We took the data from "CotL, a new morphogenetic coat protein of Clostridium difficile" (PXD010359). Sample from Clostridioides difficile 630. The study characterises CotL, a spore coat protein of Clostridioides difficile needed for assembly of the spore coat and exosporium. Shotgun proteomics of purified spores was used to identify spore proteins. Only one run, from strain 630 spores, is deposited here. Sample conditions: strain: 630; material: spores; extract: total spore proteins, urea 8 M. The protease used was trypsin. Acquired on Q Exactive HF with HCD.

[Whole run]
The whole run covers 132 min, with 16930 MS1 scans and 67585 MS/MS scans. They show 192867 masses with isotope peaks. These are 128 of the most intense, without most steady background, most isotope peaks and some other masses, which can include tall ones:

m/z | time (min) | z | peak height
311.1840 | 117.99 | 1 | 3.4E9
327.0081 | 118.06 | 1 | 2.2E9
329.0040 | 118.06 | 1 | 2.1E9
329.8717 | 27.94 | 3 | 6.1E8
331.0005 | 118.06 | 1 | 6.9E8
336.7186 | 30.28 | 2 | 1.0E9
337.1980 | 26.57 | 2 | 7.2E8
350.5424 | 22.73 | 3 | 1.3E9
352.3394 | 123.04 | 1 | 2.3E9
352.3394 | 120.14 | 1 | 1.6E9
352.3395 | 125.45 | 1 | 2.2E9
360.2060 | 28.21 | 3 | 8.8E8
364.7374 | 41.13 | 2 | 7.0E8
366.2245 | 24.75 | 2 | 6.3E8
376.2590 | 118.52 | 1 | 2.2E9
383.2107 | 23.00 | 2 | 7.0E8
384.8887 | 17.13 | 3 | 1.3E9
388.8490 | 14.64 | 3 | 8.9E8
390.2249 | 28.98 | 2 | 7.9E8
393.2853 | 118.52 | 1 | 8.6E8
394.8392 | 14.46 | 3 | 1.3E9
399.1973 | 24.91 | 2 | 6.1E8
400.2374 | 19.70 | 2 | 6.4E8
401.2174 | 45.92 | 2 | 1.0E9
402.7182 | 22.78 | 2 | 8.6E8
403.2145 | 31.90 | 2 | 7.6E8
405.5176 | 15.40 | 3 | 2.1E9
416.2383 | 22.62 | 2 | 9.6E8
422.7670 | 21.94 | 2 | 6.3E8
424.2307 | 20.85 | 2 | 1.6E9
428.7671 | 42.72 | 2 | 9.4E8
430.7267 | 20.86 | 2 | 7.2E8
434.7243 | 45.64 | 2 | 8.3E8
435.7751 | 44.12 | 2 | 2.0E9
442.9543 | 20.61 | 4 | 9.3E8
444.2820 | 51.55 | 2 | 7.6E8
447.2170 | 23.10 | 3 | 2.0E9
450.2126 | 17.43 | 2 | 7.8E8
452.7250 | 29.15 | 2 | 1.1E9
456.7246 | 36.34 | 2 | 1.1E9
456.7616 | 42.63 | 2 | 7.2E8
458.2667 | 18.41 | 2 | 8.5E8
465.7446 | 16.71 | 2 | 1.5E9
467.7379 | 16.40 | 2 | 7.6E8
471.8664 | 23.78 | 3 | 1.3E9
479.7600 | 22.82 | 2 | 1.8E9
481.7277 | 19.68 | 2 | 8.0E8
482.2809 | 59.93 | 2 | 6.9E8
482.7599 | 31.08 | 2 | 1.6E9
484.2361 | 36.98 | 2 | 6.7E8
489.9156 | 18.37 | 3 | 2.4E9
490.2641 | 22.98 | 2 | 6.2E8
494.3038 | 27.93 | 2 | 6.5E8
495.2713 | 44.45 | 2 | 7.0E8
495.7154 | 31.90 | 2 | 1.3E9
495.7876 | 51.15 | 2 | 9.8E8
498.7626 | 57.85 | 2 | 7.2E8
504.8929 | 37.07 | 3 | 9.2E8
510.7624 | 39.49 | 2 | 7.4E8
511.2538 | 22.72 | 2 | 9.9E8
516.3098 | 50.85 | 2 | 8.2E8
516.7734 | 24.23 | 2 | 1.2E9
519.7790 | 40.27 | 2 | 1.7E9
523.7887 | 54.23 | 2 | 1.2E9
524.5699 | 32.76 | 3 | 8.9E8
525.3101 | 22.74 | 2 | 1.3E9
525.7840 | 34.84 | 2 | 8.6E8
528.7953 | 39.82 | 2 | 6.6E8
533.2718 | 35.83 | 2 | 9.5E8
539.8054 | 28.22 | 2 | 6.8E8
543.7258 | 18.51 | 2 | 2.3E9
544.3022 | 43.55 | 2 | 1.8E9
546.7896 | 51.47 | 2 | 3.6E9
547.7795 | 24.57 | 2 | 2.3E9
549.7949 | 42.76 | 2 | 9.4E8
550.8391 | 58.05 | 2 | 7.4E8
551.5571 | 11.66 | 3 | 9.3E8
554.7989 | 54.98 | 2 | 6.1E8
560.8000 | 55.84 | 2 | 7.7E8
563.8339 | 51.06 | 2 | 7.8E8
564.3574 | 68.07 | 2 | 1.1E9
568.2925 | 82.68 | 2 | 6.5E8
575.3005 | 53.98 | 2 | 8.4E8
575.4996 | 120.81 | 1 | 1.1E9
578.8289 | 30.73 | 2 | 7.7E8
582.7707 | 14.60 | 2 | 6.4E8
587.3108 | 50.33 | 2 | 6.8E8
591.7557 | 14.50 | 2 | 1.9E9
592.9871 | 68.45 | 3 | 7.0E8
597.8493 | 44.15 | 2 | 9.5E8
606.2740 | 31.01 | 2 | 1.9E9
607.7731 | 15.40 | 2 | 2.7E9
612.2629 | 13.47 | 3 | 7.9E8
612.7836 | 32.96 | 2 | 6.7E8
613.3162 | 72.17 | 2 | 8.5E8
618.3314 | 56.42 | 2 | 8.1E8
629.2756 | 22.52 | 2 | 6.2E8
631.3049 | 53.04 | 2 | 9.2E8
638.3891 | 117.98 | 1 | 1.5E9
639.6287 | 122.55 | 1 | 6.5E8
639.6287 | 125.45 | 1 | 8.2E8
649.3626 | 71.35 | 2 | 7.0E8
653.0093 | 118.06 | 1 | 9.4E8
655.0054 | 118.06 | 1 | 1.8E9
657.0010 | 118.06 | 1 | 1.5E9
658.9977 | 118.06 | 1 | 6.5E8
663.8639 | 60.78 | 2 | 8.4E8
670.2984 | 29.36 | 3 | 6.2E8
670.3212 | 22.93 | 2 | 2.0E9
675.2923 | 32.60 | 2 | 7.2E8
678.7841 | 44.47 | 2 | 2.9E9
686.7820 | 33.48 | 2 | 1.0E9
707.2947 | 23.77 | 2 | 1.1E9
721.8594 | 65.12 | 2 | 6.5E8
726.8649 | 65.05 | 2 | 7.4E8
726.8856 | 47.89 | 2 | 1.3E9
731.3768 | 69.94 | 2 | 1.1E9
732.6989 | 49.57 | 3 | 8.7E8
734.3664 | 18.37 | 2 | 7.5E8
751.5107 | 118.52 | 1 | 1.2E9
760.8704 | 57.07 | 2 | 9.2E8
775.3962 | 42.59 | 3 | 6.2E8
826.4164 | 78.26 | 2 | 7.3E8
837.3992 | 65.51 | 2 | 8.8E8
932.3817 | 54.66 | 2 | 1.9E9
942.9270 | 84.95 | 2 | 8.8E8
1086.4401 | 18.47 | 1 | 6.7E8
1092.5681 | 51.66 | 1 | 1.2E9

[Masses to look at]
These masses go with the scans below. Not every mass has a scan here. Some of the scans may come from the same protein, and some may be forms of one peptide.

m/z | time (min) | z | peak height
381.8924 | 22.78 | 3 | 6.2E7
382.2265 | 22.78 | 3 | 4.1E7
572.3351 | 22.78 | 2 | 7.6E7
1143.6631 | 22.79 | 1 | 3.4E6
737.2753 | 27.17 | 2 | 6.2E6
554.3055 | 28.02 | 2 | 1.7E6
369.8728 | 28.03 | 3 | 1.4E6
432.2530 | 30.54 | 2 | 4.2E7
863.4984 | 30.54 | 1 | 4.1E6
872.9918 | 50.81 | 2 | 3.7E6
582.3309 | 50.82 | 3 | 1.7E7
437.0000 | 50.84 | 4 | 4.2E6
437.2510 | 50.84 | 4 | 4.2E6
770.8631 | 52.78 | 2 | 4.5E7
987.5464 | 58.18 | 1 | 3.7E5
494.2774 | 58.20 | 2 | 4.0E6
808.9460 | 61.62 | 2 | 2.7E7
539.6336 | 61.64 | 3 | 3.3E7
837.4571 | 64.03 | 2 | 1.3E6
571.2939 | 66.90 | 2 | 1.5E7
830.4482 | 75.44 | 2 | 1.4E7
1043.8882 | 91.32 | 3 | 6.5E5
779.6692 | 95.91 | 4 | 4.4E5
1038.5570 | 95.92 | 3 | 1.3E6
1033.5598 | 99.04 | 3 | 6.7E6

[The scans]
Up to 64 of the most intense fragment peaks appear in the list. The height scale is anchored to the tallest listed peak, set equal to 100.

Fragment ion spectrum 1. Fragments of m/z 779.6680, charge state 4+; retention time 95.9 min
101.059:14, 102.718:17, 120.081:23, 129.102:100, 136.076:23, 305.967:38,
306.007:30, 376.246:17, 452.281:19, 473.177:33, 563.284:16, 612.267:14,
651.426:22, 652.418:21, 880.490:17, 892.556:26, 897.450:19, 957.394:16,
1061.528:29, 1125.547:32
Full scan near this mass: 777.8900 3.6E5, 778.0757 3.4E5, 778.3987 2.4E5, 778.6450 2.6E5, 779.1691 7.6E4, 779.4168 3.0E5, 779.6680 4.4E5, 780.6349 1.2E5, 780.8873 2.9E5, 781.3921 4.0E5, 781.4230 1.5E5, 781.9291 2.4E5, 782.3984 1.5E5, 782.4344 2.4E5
Fragment assignments: y8 = 897.450 | y10 +PM = 1125.547 | y10²⁺ = 563.284 | b7 = 651.426 | b10 +VAA = 892.556 | y1-H2O = 129.102 | F immonium = 120.081
Leading candidate: VAKPVGVVAAITPC[Carbamidomethyl]TNPIVTPMSNAM[Oxidation]FALK as its M+2 isotope
ID confidence: 30%
Competing matches: VAKPVGVVAAITPC[Carbamidomethyl]TN[Deamidated]PIVTPMSNAM[Oxidation]FALK as its M+1 isotope (prob. 25%)
The 1 Da shift has two readings: isotope or deamidation.

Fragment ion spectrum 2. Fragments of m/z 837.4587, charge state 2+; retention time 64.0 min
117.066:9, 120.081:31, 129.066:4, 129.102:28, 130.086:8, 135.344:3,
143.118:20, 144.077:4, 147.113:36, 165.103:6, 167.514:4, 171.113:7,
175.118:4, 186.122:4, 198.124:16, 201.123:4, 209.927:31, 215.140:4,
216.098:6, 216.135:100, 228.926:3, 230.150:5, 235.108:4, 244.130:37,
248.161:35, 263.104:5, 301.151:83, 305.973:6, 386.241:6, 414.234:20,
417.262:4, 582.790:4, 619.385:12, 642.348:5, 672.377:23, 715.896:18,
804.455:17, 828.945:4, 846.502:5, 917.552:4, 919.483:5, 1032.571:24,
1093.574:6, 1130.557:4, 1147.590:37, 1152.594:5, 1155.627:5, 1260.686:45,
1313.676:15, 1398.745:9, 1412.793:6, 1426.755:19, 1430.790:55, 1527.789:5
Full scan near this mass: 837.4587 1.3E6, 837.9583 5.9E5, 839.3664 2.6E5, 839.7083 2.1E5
Fragment assignments: y1 +K = 147.113 | y2 +T = 248.161 | y7 = 804.455 | y8 +D = 919.483 | y9 +I = 1032.571 | y10 +D = 1147.590 | y11 +I = 1260.686 | y13 +GI = 1430.790 | y13²⁺ = 715.896 | b2 +[Carbamidomethyl]-SV = 244.130 | b3 +G = 301.151 | b4 +I = 414.234 | b6 +ID = 642.348 | b12 = 1313.676 | b13 +I = 1426.755 | b14 +T = 1527.789 | y1-H2O = 129.102 | y1-NH3 = 130.086 | y2-H2O = 230.150 | y10-NH3 = 1130.557 | y13-H2O = 1412.793 | a1 = 117.066 | a2 = 216.135 | a4 = 386.241 | precursor-NH3²⁺ = 828.945 | GI-CO internal = 143.118 | GI internal = 171.113 | IT internal = 215.140
Leading candidate: [Carbamidomethyl]-SVGIIDIDRETGITK
ID confidence: 55%

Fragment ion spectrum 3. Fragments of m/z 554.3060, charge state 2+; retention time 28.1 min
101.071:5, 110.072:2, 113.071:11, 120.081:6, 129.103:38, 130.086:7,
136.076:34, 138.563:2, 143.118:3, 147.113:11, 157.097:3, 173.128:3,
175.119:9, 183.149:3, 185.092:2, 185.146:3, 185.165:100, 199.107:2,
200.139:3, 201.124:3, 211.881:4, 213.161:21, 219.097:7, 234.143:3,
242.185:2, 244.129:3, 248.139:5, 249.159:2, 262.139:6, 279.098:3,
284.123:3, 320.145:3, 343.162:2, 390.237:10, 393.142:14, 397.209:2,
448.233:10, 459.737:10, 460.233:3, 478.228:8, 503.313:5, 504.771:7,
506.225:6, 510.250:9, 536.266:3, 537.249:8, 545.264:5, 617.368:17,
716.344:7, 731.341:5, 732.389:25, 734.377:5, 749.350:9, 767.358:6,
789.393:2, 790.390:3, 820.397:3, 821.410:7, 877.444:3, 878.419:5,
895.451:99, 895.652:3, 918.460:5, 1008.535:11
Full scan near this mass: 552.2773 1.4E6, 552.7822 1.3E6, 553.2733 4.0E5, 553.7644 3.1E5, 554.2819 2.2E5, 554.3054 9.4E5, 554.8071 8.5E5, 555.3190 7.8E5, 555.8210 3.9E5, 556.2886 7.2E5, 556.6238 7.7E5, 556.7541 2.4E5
Fragment assignments: y1 +K = 147.113 | y2 +D = 262.139 | y3 +K = 390.237 | y4 +L = 503.313 | y5 +N = 617.368 | y6 +N[Deamidated] = 732.389 | y7 +Y = 895.451 | y7²⁺ = 448.233 | y8 +I = 1008.535 | y8²⁺ = 504.771 | b2 +VI = 213.161 | y1-H2O = 129.103 | y1-NH3 = 130.086 | y2-H2O = 244.129 | y7-H2O = 877.444 | y7-NH3 = 878.419 | a2 = 185.165 | LK internal = 242.185 | YN[Deamidated] internal = 279.098 | N[Deamidated]NL internal = 343.162 | YN[Deamidated]N internal = 393.142 | IYN[Deamidated]N internal = 506.225 | Y immonium = 136.076
Leading candidate: VIYN[Deamidated]NLKDK
ID confidence: 95%

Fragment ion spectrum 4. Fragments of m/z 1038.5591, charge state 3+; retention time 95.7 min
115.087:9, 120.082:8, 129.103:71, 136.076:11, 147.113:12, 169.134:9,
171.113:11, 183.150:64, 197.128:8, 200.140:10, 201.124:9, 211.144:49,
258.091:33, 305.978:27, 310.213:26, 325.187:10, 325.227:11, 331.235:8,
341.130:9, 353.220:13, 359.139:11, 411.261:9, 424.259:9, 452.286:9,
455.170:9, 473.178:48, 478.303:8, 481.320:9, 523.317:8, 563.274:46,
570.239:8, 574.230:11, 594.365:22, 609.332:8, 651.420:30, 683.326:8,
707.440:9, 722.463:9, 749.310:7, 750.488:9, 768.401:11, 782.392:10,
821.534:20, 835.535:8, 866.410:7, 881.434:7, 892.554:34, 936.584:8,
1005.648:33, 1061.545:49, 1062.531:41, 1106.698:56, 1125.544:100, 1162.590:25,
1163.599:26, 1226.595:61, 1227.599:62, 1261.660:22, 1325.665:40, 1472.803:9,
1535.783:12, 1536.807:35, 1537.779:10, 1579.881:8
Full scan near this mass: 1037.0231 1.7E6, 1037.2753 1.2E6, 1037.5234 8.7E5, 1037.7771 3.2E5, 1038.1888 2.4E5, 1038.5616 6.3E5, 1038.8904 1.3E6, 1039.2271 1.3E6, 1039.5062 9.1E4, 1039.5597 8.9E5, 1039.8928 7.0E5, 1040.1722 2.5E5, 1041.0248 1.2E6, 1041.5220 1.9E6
Fragment assignments: y1 +K = 147.113 | y3 +AL = 331.235 | y4 +F = 478.303 | y10 = 1125.544 | y10²⁺ = 563.274 | y11 +T = 1226.595 | y12 +V = 1325.665 | y14 +PI = 1535.783 | y14²⁺ = 768.401 | b2 +VA = 171.113 | b7 = 651.420 | b8 +V = 750.488 | b9 +A = 821.534 | b9²⁺ = 411.261 | b10 +A = 892.554 | b11 +I = 1005.648 | b12 +T = 1106.698 | y1-H2O = 129.103 | y10-CH4SO = 1061.545 | y11-CH4SO = 1162.590 | y12-CH4SO = 1261.660 | PIV internal = 310.213 | NPI internal = 325.187 | KPV internal = 325.227 | TPC[Carbamidomethyl]-H2O internal = 341.130 | PVGV internal = 353.220 | TPC[Carbamidomethyl] internal = 359.139 | NPIV internal = 424.259 | PVGVV internal = 452.286 | PC[Carbamidomethyl]TN internal = 473.178 | PC[Carbamidomethyl]TNP internal = 570.239 | F immonium = 120.082 | y11-CH4SO 13C = 1163.599 | y11 13C = 1227.599
Leading candidate: VAKPVGVVAAITPC[Carbamidomethyl]TNPIVTPM[Oxidation]SNAMFALK
ID confidence: 75%
Competing matches: VAKPVGVVAAITPC[Carbamidomethyl]TNPIVTPMSNAM[Oxidation]FALK (prob. 25%)
The site of the modification is ambiguous.

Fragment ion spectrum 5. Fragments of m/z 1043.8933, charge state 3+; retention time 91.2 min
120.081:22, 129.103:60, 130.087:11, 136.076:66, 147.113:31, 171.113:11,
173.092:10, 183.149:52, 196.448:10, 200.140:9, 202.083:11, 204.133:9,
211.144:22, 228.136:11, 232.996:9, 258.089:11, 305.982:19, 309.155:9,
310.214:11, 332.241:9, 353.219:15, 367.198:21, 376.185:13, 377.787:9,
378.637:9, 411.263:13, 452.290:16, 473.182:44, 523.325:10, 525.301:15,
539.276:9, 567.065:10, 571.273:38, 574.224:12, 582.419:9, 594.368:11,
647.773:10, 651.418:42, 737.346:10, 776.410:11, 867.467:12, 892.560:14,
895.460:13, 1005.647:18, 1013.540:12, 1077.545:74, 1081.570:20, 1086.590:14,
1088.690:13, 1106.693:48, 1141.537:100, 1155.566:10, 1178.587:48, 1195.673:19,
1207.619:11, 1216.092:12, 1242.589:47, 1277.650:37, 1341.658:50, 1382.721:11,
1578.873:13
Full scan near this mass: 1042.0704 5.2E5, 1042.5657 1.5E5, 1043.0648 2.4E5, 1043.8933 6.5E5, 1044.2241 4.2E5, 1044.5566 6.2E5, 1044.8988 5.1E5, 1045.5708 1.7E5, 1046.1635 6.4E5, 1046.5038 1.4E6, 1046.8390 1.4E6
Fragment assignments: y1 +K = 147.113 | y10 = 1141.537 | y10²⁺ = 571.273 | y11 +T = 1242.589 | y12 +V = 1341.658 | b2 +VA = 171.113 | b7 = 651.418 | b9²⁺ +VA = 411.263 | b10 +A = 892.560 | b11 +I = 1005.647 | b12 +T = 1106.693 | b16 = 1578.873 | y1-H2O = 129.103 | y1-NH3 = 130.087 | y10-CH4SO = 1077.545 | y10-CH4SO²⁺ = 539.276 | y11-CH4SO = 1178.587 | y12-CH4SO = 1277.650 | b12-H2O = 1088.690 | PIV internal = 310.214 | PVGV internal = 353.219 | PVGVV internal = 452.290 | PC[Carbamidomethyl]TN internal = 473.182 | PVGVVA internal = 523.325 | F immonium = 120.081
Leading candidate: VAKPVGVVAAITPC[Carbamidomethyl]TNPIVTPM[Oxidation]SNAM[Oxidation]FALK
ID confidence: 90%

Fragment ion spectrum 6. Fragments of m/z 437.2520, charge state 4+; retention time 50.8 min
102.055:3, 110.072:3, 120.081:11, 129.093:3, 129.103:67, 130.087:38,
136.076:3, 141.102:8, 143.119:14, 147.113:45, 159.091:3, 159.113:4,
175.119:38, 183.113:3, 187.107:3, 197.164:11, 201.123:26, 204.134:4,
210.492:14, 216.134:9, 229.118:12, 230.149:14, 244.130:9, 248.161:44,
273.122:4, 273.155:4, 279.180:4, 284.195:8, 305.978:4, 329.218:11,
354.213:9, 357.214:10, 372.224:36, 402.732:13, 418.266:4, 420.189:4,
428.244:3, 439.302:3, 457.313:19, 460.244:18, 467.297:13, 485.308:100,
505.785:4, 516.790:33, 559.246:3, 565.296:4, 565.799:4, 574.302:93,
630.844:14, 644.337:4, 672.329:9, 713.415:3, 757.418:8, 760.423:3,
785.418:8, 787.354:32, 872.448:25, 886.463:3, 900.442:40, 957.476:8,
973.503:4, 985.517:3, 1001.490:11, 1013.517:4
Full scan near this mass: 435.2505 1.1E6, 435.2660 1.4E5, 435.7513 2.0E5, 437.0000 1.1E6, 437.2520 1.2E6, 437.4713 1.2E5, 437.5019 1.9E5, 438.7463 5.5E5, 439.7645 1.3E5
Fragment assignments: y1 +K = 147.113 | y2 +T = 248.161 | y4 +GI = 418.266 | y7²⁺ +RET = 402.732 | y8²⁺ +D = 460.244 | y9²⁺ +I = 516.790 | y10²⁺ +D = 574.302 | y11²⁺ +I = 630.844 | b2 +KS = 216.134 | b4 +VG = 372.224 | b5 +I = 485.308 | b7 +ID = 713.415 | b7²⁺ = 357.214 | y1-H2O = 129.103 | y1-NH3 = 130.087 | y2-H2O = 230.149 | y4-NH3²⁺ = 201.123 | y10-H2O²⁺ = 565.296 | b4-H2O = 354.213 | b5-H2O = 467.297 | a5 = 457.313 | SV-CO internal = 159.113 | SV internal = 187.107 | ID internal = 229.118 | SVG internal = 244.130 | GII internal = 284.195 | E immonium = 102.055 | y10-H2O²⁺ 13C = 565.799
Leading candidate: KSVGIIDIDRETGITK as its M+1 isotope
ID confidence: 98%

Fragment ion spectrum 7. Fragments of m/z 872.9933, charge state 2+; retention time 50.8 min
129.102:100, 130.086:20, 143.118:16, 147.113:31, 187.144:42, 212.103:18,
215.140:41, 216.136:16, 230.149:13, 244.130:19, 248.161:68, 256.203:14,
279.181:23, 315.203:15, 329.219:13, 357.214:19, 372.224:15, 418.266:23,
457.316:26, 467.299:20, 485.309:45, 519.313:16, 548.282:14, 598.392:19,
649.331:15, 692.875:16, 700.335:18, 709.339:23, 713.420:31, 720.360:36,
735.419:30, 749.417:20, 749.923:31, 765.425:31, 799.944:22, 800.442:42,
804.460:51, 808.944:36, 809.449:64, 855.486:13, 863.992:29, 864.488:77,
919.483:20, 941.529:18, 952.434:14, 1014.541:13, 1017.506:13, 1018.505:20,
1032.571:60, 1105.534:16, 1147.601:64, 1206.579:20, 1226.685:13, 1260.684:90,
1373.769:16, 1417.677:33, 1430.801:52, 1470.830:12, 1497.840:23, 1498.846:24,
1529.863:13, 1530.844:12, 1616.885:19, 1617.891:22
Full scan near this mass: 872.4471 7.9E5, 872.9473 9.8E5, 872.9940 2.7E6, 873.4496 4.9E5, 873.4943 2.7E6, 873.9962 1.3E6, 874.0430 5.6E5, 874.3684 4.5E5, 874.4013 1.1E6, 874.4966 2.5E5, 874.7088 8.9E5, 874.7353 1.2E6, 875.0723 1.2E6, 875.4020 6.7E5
Fragment assignments: y1 +K = 147.113 | y2 +T = 248.161 | y4 +GI = 418.266 | y5 +T = 519.313 | y7 +RE = 804.460 | y8 +D = 919.483 | y9 +I = 1032.571 | y10 +D = 1147.601 | y11 +I = 1260.684 | y12 +I = 1373.769 | y13 +G = 1430.801 | y14 +V = 1529.863 | y14²⁺ = 765.425 | y15 +S = 1616.885 | y15²⁺ = 808.944 | b2 +KS = 216.136 | b3 +V = 315.203 | b4 +G = 372.224 | b5 +I = 485.309 | b6 +I = 598.392 | b7 +D = 713.420 | b9 +ID = 941.529 | b11 +RE = 1226.685 | b13²⁺ +TG = 692.875 | b14 +I = 1497.840 | b14²⁺ = 749.417 | b15²⁺ +T = 799.944 | y1-H2O = 129.102 | y1-NH3 = 130.086 | y2-H2O = 230.149 | y15-NH3²⁺ = 800.442 | b5-H2O = 467.299 | a5 = 457.316 | precursor-H2O²⁺ = 863.992 | precursor-NH3²⁺ = 864.488 | IT-CO internal = 187.144 | IT internal = 215.140 | SVG internal = 244.130 | SVGI internal = 357.214 | b14²⁺ 13C = 749.923 | y15²⁺ 13C = 809.449 | b14 13C = 1498.846 | y15 13C = 1617.891
Leading candidate: KSVGIIDIDRETGITK
ID confidence: 99%

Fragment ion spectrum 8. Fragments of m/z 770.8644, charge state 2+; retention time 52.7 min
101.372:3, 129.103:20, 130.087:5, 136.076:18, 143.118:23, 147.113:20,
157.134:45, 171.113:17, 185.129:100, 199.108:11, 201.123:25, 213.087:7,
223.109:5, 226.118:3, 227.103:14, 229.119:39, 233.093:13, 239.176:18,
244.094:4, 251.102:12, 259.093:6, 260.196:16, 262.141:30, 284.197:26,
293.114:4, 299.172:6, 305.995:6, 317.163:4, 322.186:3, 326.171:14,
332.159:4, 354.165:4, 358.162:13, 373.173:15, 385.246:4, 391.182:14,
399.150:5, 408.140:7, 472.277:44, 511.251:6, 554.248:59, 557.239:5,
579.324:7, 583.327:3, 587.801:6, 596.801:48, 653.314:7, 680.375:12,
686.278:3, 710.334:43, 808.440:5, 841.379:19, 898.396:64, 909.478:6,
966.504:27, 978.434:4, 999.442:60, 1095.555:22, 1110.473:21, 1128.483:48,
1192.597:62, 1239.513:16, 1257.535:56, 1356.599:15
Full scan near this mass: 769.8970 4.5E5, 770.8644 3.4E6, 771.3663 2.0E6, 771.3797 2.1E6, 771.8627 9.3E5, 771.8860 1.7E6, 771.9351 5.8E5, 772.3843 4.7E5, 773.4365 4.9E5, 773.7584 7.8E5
Fragment assignments: y1 +K = 147.113 | y2 +D = 262.141 | y3 +E = 391.182 | y4 +Y = 554.248 | y5 +V = 653.314 | y6 +G = 710.334 | y7 +M = 841.379 | y8 +G = 898.396 | y9 +T = 999.442 | y10 +E = 1128.483 | y11 +E = 1257.535 | y12 +V = 1356.599 | b2 +LA = 185.129 | b3 +V = 284.197 | y1-H2O = 129.103 | y1-NH3 = 130.087 | y3-H2O = 373.173 | y10-H2O = 1110.473 | y11-H2O = 1239.513 | a2 = 157.134 | AV-CO internal = 143.118 | AV internal = 171.113 | VE-CO internal = 201.123 | VE internal = 229.119 | EE internal = 259.093 | YE internal = 293.114 | VEE internal = 358.162 | YED internal = 408.140 | Y immonium = 136.076
Leading candidate: LAVEETGMGVYEDK
ID confidence: 99%

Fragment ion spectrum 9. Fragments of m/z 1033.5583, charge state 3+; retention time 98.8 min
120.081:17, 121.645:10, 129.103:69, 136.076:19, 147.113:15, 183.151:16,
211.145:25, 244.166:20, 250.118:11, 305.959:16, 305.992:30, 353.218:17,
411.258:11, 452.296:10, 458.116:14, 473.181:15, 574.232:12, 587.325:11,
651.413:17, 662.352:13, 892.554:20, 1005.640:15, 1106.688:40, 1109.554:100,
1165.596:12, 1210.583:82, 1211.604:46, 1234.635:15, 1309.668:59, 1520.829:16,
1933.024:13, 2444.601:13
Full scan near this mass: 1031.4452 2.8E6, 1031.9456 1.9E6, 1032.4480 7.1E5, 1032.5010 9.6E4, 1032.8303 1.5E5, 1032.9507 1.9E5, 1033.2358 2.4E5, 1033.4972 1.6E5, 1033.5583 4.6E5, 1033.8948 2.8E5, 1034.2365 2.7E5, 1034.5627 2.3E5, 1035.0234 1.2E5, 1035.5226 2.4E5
Fragment assignments: y1 +K = 147.113 | y10 = 1109.554 | y11 +T = 1210.583 | y12 +V = 1309.668 | b7 = 651.413 | b9²⁺ +VA = 411.258 | b10 +A = 892.554 | b11 +I = 1005.640 | b12 +T = 1106.688 | y1-H2O = 129.103 | y22-H2O²⁺ = 1165.596 | PI internal = 211.145 | PVGV internal = 353.218 | PC[Carbamidomethyl]TN internal = 473.181 | F immonium = 120.081
Leading candidate: VAKPVGVVAAITPC[Carbamidomethyl]TNPIVTPMSNAMFALK as its M+1 isotope
ID confidence: 85%

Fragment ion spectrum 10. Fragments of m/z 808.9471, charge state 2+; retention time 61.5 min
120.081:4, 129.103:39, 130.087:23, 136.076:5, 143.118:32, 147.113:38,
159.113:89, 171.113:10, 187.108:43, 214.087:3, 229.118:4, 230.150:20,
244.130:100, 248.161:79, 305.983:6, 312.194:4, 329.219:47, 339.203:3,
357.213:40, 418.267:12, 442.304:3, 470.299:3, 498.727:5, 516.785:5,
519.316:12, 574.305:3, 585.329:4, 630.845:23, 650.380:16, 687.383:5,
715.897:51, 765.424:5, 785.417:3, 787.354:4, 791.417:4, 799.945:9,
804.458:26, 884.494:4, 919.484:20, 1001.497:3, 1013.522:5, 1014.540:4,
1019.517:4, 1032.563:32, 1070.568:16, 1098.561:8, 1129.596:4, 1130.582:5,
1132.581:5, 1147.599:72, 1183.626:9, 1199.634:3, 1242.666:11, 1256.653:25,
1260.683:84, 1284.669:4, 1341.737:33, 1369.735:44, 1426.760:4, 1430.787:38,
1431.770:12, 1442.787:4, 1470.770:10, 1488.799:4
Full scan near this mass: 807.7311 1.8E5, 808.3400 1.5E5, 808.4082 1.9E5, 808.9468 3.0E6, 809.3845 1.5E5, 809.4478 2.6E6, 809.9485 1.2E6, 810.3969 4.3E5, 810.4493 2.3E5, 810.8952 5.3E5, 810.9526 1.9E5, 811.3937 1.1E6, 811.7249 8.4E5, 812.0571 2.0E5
Relative to scan 7, this peptide measures about 128.09 Da lighter. Recurring here: scan 7's y5, y7, y8, y9, y10, y11, y13 and y14²⁺. Shifted by that mass: that scan's b3 to 187.108 (b2 here), b4 to 244.130 (b3 here), b5 to 357.213 (b4 here), b6 to 470.299 (b5 here), b7 to 585.329 (b6 here).
Fragment assignments: y1 +K = 147.113 | y2 +T = 248.161 | y4 +GI = 418.267 | y5 +T = 519.316 | y7 +RE = 804.458 | y8 +D = 919.484 | y9 +I = 1032.563 | y9²⁺ = 516.785 | y10 +D = 1147.599 | y10²⁺ = 574.305 | y11 +I = 1260.683 | y11²⁺ = 630.845 | y12²⁺ +I = 687.383 | y13 +G = 1430.787 | y13²⁺ = 715.897 | y14²⁺ +V = 765.424 | b2 +SV = 187.108 | b3 +G = 244.130 | b4 +I = 357.213 | b5 +I = 470.299 | b6 +D = 585.329 | b11 = 1199.634 | b12 +G = 1256.653 | b13 +I = 1369.735 | b14 +T = 1470.770 | y1-H2O = 129.103 | y1-NH3 = 130.087 | y2-H2O = 230.150 | y10-H2O = 1129.596 | y10-NH3 = 1130.582 | y11-H2O = 1242.666 | b4-H2O = 339.203 | a2 = 159.113 | a4 = 329.219 | a5 = 442.304 | a13 = 1341.737 | a14 = 1442.787 | precursor-H2O²⁺ = 799.945 | GI-CO internal = 143.118 | GI internal = 171.113 | ID internal = 229.118
Leading candidate: SVGIIDIDRETGITK
ID confidence: 99%

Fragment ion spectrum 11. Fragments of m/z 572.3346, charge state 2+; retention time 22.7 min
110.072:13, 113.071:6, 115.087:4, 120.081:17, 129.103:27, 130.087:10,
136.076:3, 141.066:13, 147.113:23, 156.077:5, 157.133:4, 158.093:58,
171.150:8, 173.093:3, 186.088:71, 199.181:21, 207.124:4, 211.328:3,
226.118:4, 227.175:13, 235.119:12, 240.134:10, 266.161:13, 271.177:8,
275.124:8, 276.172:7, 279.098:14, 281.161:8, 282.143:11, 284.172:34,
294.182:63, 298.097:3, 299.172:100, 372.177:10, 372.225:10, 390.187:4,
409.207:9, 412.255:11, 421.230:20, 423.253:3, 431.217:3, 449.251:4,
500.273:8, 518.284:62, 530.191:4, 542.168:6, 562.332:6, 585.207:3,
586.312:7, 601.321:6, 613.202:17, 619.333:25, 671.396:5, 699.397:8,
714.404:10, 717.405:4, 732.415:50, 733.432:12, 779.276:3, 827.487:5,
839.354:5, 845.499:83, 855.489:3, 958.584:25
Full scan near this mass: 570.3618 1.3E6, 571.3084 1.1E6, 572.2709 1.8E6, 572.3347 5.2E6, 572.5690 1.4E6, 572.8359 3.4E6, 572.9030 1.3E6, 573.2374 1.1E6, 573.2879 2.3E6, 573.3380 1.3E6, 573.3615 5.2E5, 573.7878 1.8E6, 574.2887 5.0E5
Fragment assignments: y1 +K = 147.113 | y2 +H = 284.172 | y3 +H = 421.230 | y4 +P = 518.284 | y5 +T = 619.333 | y6 +I = 732.415 | y7 +I = 845.499 | y7²⁺ = 423.253 | y8 +I = 958.584 | b2 +NA = 186.088 | b3 +I = 299.172 | b4 +I = 412.255 | y1-H2O = 129.103 | y1-NH3 = 130.087 | y2-H2O = 266.161 | y4-H2O = 500.273 | y5-H2O = 601.321 | y6-H2O = 714.404 | y7-H2O = 827.487 | b3-H2O = 281.161 | b3-NH3 = 282.143 | a2 = 158.093 | a3 = 271.177 | II-CO internal = 199.181 | PH-CO internal = 207.124 | II internal = 227.175 | PH internal = 235.119 | HH internal = 275.124 | PHH internal = 372.177 | ITPH internal = 449.251 | H immonium = 110.072
Leading candidate: NAIIITPHHK
ID confidence: 99%

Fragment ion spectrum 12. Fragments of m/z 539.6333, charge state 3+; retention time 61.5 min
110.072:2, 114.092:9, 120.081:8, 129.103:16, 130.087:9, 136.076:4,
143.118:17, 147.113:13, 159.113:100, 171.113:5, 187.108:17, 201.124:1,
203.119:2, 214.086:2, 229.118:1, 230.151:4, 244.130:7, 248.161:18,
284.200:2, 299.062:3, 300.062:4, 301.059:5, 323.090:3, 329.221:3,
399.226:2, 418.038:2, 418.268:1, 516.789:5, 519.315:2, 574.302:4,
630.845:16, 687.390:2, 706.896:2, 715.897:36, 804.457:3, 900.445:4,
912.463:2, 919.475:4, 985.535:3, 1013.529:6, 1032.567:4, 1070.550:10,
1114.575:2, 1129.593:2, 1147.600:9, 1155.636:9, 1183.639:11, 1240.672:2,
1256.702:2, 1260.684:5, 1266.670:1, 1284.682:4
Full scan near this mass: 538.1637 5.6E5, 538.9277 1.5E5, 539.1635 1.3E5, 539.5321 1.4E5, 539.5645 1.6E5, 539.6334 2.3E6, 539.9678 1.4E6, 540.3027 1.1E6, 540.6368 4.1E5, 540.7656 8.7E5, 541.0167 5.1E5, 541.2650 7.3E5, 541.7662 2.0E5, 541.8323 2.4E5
The same neutral mass as scan 10, in a different charge state and at about the same time. The peaks in common include scan 10's y9, y9²⁺, y10, y10²⁺, y11, y11²⁺, y12²⁺ and y13²⁺.
Fragment assignments: y1 +K = 147.113 | y2 +T = 248.161 | y4 +GI = 418.268 | y5 +T = 519.315 | y7 +RE = 804.457 | y9 +ID = 1032.567 | y9²⁺ = 516.789 | y10 +D = 1147.600 | y10²⁺ = 574.302 | y11 +I = 1260.684 | y11²⁺ = 630.845 | y12²⁺ +I = 687.390 | y13²⁺ +G = 715.897 | b2 +SV = 187.108 | b3 +G = 244.130 | y1-H2O = 129.103 | y1-NH3 = 130.087 | y2-H2O = 230.151 | y4-NH3²⁺ = 201.124 | y10-H2O = 1129.593 | y13-H2O²⁺ = 706.896 | a2 = 159.113 | GI-CO internal = 143.118 | GI internal = 171.113 | ID internal = 229.118 | GII internal = 284.200 | GIID internal = 399.226
Leading candidate: SVGIIDIDRETGITK
ID confidence: 99%

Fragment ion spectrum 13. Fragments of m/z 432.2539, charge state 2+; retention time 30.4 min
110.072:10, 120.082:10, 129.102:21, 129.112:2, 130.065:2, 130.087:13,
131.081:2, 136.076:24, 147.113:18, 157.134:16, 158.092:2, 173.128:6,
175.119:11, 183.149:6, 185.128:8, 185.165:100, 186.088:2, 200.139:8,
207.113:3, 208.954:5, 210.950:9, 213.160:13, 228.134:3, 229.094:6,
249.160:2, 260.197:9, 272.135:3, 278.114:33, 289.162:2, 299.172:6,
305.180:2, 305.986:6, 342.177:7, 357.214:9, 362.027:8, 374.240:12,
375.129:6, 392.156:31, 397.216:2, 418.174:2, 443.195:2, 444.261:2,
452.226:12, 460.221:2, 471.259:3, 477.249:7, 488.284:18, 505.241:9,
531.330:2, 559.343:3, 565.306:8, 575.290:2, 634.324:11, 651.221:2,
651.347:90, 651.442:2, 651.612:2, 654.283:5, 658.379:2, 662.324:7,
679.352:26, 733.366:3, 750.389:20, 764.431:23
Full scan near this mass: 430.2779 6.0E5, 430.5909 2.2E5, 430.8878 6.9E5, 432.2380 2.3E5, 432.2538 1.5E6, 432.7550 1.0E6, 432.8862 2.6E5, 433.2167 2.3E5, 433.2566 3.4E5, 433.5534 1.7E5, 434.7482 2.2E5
Against scan 3, the neutral mass is about 244.10 Da lighter. Shared peaks include scan 3's b2 and y1. Moved by the same mass: that scan's y6 to 488.284 (y4 here), y7 to 651.347 (y5 here), y8 to 764.431 (y6 here).
Fragment assignments: y1 +K = 147.113 | y2 +L = 260.197 | y3 +N = 374.240 | y4 +N = 488.284 | y5 +Y = 651.347 | y6 +I = 764.431 | b2 +VI = 213.160 | y1-H2O = 129.102 | y1-NH3 = 130.087 | y3-NH3 = 357.214 | y4-NH3 = 471.259 | y5-NH3 = 634.324 | a2 = 185.165 | NL-CO internal = 200.139 | NL internal = 228.134 | NN internal = 229.094 | YN internal = 278.114 | NNL internal = 342.177 | YNN internal = 392.156 | IYNN internal = 505.241 | Y immonium = 136.076
Leading candidate: VIYNNLK
ID confidence: 99%

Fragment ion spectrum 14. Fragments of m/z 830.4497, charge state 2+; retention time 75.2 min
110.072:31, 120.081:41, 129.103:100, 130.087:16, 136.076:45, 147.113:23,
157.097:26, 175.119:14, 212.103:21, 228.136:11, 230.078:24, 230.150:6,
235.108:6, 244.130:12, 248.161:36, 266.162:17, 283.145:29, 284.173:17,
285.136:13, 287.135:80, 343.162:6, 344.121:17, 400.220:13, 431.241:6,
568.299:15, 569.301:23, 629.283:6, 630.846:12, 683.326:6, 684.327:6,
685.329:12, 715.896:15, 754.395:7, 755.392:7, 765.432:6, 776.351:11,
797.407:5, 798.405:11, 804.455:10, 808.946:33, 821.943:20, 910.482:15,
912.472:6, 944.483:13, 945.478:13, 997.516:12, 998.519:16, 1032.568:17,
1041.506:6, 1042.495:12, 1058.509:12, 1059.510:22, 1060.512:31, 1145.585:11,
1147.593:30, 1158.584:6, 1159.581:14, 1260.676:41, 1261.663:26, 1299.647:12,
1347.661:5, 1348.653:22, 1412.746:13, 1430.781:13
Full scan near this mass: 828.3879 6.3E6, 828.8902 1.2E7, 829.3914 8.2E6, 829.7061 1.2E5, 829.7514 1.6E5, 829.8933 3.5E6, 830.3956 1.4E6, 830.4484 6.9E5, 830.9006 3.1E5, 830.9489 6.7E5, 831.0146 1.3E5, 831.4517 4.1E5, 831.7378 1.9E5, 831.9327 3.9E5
Against scan 10, the neutral mass is about 43.01 Da heavier. Recurring here: that scan's y7, y9, y10, y11, y11²⁺, y13, y13²⁺ and y14²⁺. Shifted by that mass: scan 10's b3 to 287.135, b4 to 400.220, b12 to 1299.647, b13 to 1412.746.
Fragment assignments: y1 +K = 147.113 | y2 +T = 248.161 | y7 = 804.455 | y9 +ID = 1032.568 | y10 +D = 1147.593 | y11 +I = 1260.676 | y11²⁺ = 630.846 | y13 +GI = 1430.781 | y13²⁺ = 715.896 | y14²⁺ +V = 765.432 | b3 +[Carbamyl]-SVG = 287.135 | b4 +I = 400.220 | b12 = 1299.647 | b13 +I = 1412.746 | y1-H2O = 129.103 | y1-NH3 = 130.087 | y2-H2O = 230.150 | b2-H2O = 212.103 | precursor-NH3²⁺ = 821.943
Leading candidate: [Carbamyl]-SVGIIDIDRETGITK
ID confidence: 90%

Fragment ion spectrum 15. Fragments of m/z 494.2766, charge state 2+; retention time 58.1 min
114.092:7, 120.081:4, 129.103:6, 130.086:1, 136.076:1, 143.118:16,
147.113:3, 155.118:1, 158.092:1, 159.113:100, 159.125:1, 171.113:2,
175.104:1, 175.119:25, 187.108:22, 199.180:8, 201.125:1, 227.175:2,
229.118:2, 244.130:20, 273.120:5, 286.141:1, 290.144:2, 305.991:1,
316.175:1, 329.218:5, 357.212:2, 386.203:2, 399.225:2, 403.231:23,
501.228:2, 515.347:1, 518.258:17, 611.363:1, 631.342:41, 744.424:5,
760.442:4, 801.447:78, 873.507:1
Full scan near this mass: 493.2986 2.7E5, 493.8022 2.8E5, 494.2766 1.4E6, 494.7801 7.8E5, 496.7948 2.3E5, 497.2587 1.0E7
Compared with scan 12, this peptide measures about 629.34 Da lighter. Shared peaks include scan 12's b2 and b3. Shifted by that mass, divided by the ion's charge: that scan's y7 to 175.119 (y1 here), y9 to 403.231 (y3 here), y10 to 518.258 (y4 here), y11 to 631.342 (y5 here), y11²⁺ to 316.175 (y5²⁺ here).
Fragment assignments: y1 +R = 175.119 | y2 +D = 290.144 | y3 +I = 403.231 | y4 +D = 518.258 | y5 +I = 631.342 | y5²⁺ = 316.175 | y6 +I = 744.424 | y7 +G = 801.447 | b2 +SV = 187.108 | b3 +G = 244.130 | b4 +I = 357.212 | y1-NH3 = 158.092 | y2-NH3 = 273.120 | y3-NH3 = 386.203 | y4-NH3 = 501.228 | a2 = 159.113 | a4 = 329.218 | GI-CO internal = 143.118 | GI internal = 171.113 | II-CO internal = 199.180 | ID-CO internal = 201.125 | II internal = 227.175 | ID internal = 229.118 | GIID internal = 399.225
Leading candidate: SVGIIDIDR
ID confidence: 99%

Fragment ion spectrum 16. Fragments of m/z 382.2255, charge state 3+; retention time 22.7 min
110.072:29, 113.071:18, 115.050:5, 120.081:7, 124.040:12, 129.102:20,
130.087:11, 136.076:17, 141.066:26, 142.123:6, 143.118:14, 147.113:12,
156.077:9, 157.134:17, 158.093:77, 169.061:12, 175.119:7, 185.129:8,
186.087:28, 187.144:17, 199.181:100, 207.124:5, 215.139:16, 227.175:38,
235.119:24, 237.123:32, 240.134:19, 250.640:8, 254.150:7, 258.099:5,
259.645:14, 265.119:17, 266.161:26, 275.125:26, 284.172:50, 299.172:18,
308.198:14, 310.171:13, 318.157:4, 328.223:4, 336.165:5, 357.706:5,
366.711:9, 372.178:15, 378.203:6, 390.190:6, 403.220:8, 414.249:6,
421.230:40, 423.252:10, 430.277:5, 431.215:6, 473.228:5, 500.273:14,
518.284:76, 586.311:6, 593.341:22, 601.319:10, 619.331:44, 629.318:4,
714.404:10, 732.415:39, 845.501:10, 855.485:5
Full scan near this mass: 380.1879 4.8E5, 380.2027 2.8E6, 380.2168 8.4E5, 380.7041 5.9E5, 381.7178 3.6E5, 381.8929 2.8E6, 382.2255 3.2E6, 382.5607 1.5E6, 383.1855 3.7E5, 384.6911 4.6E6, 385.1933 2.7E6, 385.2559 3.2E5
Fragment assignments: y1 +K = 147.113 | y2 +H = 284.172 | y3 +H = 421.230 | y4 +P = 518.284 | y4²⁺ = 259.645 | y5 +T = 619.331 | y5²⁺ = 310.171 | y6 +I = 732.415 | y6²⁺ = 366.711 | y7 +I = 845.501 | y7²⁺ = 423.252 | b2 +NA = 186.087 | b3 +I = 299.172 | y1-H2O = 129.102 | y1-NH3 = 130.087 | y2-H2O = 266.161 | y3-H2O = 403.220 | y4-H2O = 500.273 | y5-H2O = 601.319 | y6-H2O = 714.404 | y6-H2O²⁺ = 357.706 | y7-H2O²⁺ = 414.249 | b2-NH3 = 169.061 | a2 = 158.093 | AI-CO internal = 157.134 | AI internal = 185.129 | IT-CO internal = 187.144 | II-CO internal = 199.181 | PH-CO internal = 207.124 | IT internal = 215.139 | II internal = 227.175 | PH internal = 235.119 | HH internal = 275.125 | TPH-H2O internal = 318.157 | IIT internal = 328.223 | TPH internal = 336.165 | PHH internal = 372.178 | TPHH internal = 473.228 | H immonium = 110.072
Leading candidate: NAIIITPHHK as its M+1 isotope
ID confidence: 99%

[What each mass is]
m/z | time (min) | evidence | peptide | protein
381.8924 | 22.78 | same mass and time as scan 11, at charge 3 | NAIIITPHHK | sucD
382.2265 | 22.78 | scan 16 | NAIIITPHHK as its M+1 isotope | sucD
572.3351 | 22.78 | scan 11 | NAIIITPHHK | sucD
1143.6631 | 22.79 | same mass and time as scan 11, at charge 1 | NAIIITPHHK | sucD
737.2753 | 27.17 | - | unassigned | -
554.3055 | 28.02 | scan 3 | VIYN[Deamidated]NLKDK | sucD
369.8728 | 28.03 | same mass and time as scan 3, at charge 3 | VIYN[Deamidated]NLKDK | sucD
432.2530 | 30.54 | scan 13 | VIYNNLK | sucD
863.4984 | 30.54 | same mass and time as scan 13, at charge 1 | VIYNNLK | sucD
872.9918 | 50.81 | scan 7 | KSVGIIDIDRETGITK | sucD
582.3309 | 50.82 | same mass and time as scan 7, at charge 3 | KSVGIIDIDRETGITK | sucD
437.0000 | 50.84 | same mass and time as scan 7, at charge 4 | KSVGIIDIDRETGITK | sucD
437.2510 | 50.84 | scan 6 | KSVGIIDIDRETGITK as its M+1 isotope | sucD
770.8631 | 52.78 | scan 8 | LAVEETGMGVYEDK | sucD
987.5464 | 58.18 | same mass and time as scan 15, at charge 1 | SVGIIDIDR | sucD
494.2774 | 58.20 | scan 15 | SVGIIDIDR | sucD
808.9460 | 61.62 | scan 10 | SVGIIDIDRETGITK | sucD
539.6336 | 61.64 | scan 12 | SVGIIDIDRETGITK | sucD
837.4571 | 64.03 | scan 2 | [Carbamidomethyl]-SVGIIDIDRETGITK (uncertain) | sucD, if the peptide is right
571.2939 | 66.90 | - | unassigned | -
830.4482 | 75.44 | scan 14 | [Carbamyl]-SVGIIDIDRETGITK | sucD
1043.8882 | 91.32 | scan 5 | VAKPVGVVAAITPC[Carbamidomethyl]TNPIVTPM[Oxidation]SNAM[Oxidation]FALK | sucD
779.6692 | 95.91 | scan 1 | VAKPVGVVAAITPC[Carbamidomethyl]TNPIVTPMSNAM[Oxidation]FALK as its M+2 isotope (only a guess) | sucD, if the peptide is right
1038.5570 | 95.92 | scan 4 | VAKPVGVVAAITPC[Carbamidomethyl]TNPIVTPM[Oxidation]SNAMFALK (site uncertain) | sucD
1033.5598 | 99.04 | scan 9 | VAKPVGVVAAITPC[Carbamidomethyl]TNPIVTPMSNAMFALK as its M+1 isotope | sucD

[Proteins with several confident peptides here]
- Scans 3, 4, 5, 6, 7, 8, 9, 10, 11, 12, 13, 14, 15 and 16: 8 peptides of Succinate-semialdehyde dehydrogenase (NAD(P)+) (sucD, Q185L7). These scans cover residues 59-72, 82-136 and 139-148 of its 463 residues. Scans 1 and 2 may belong here too.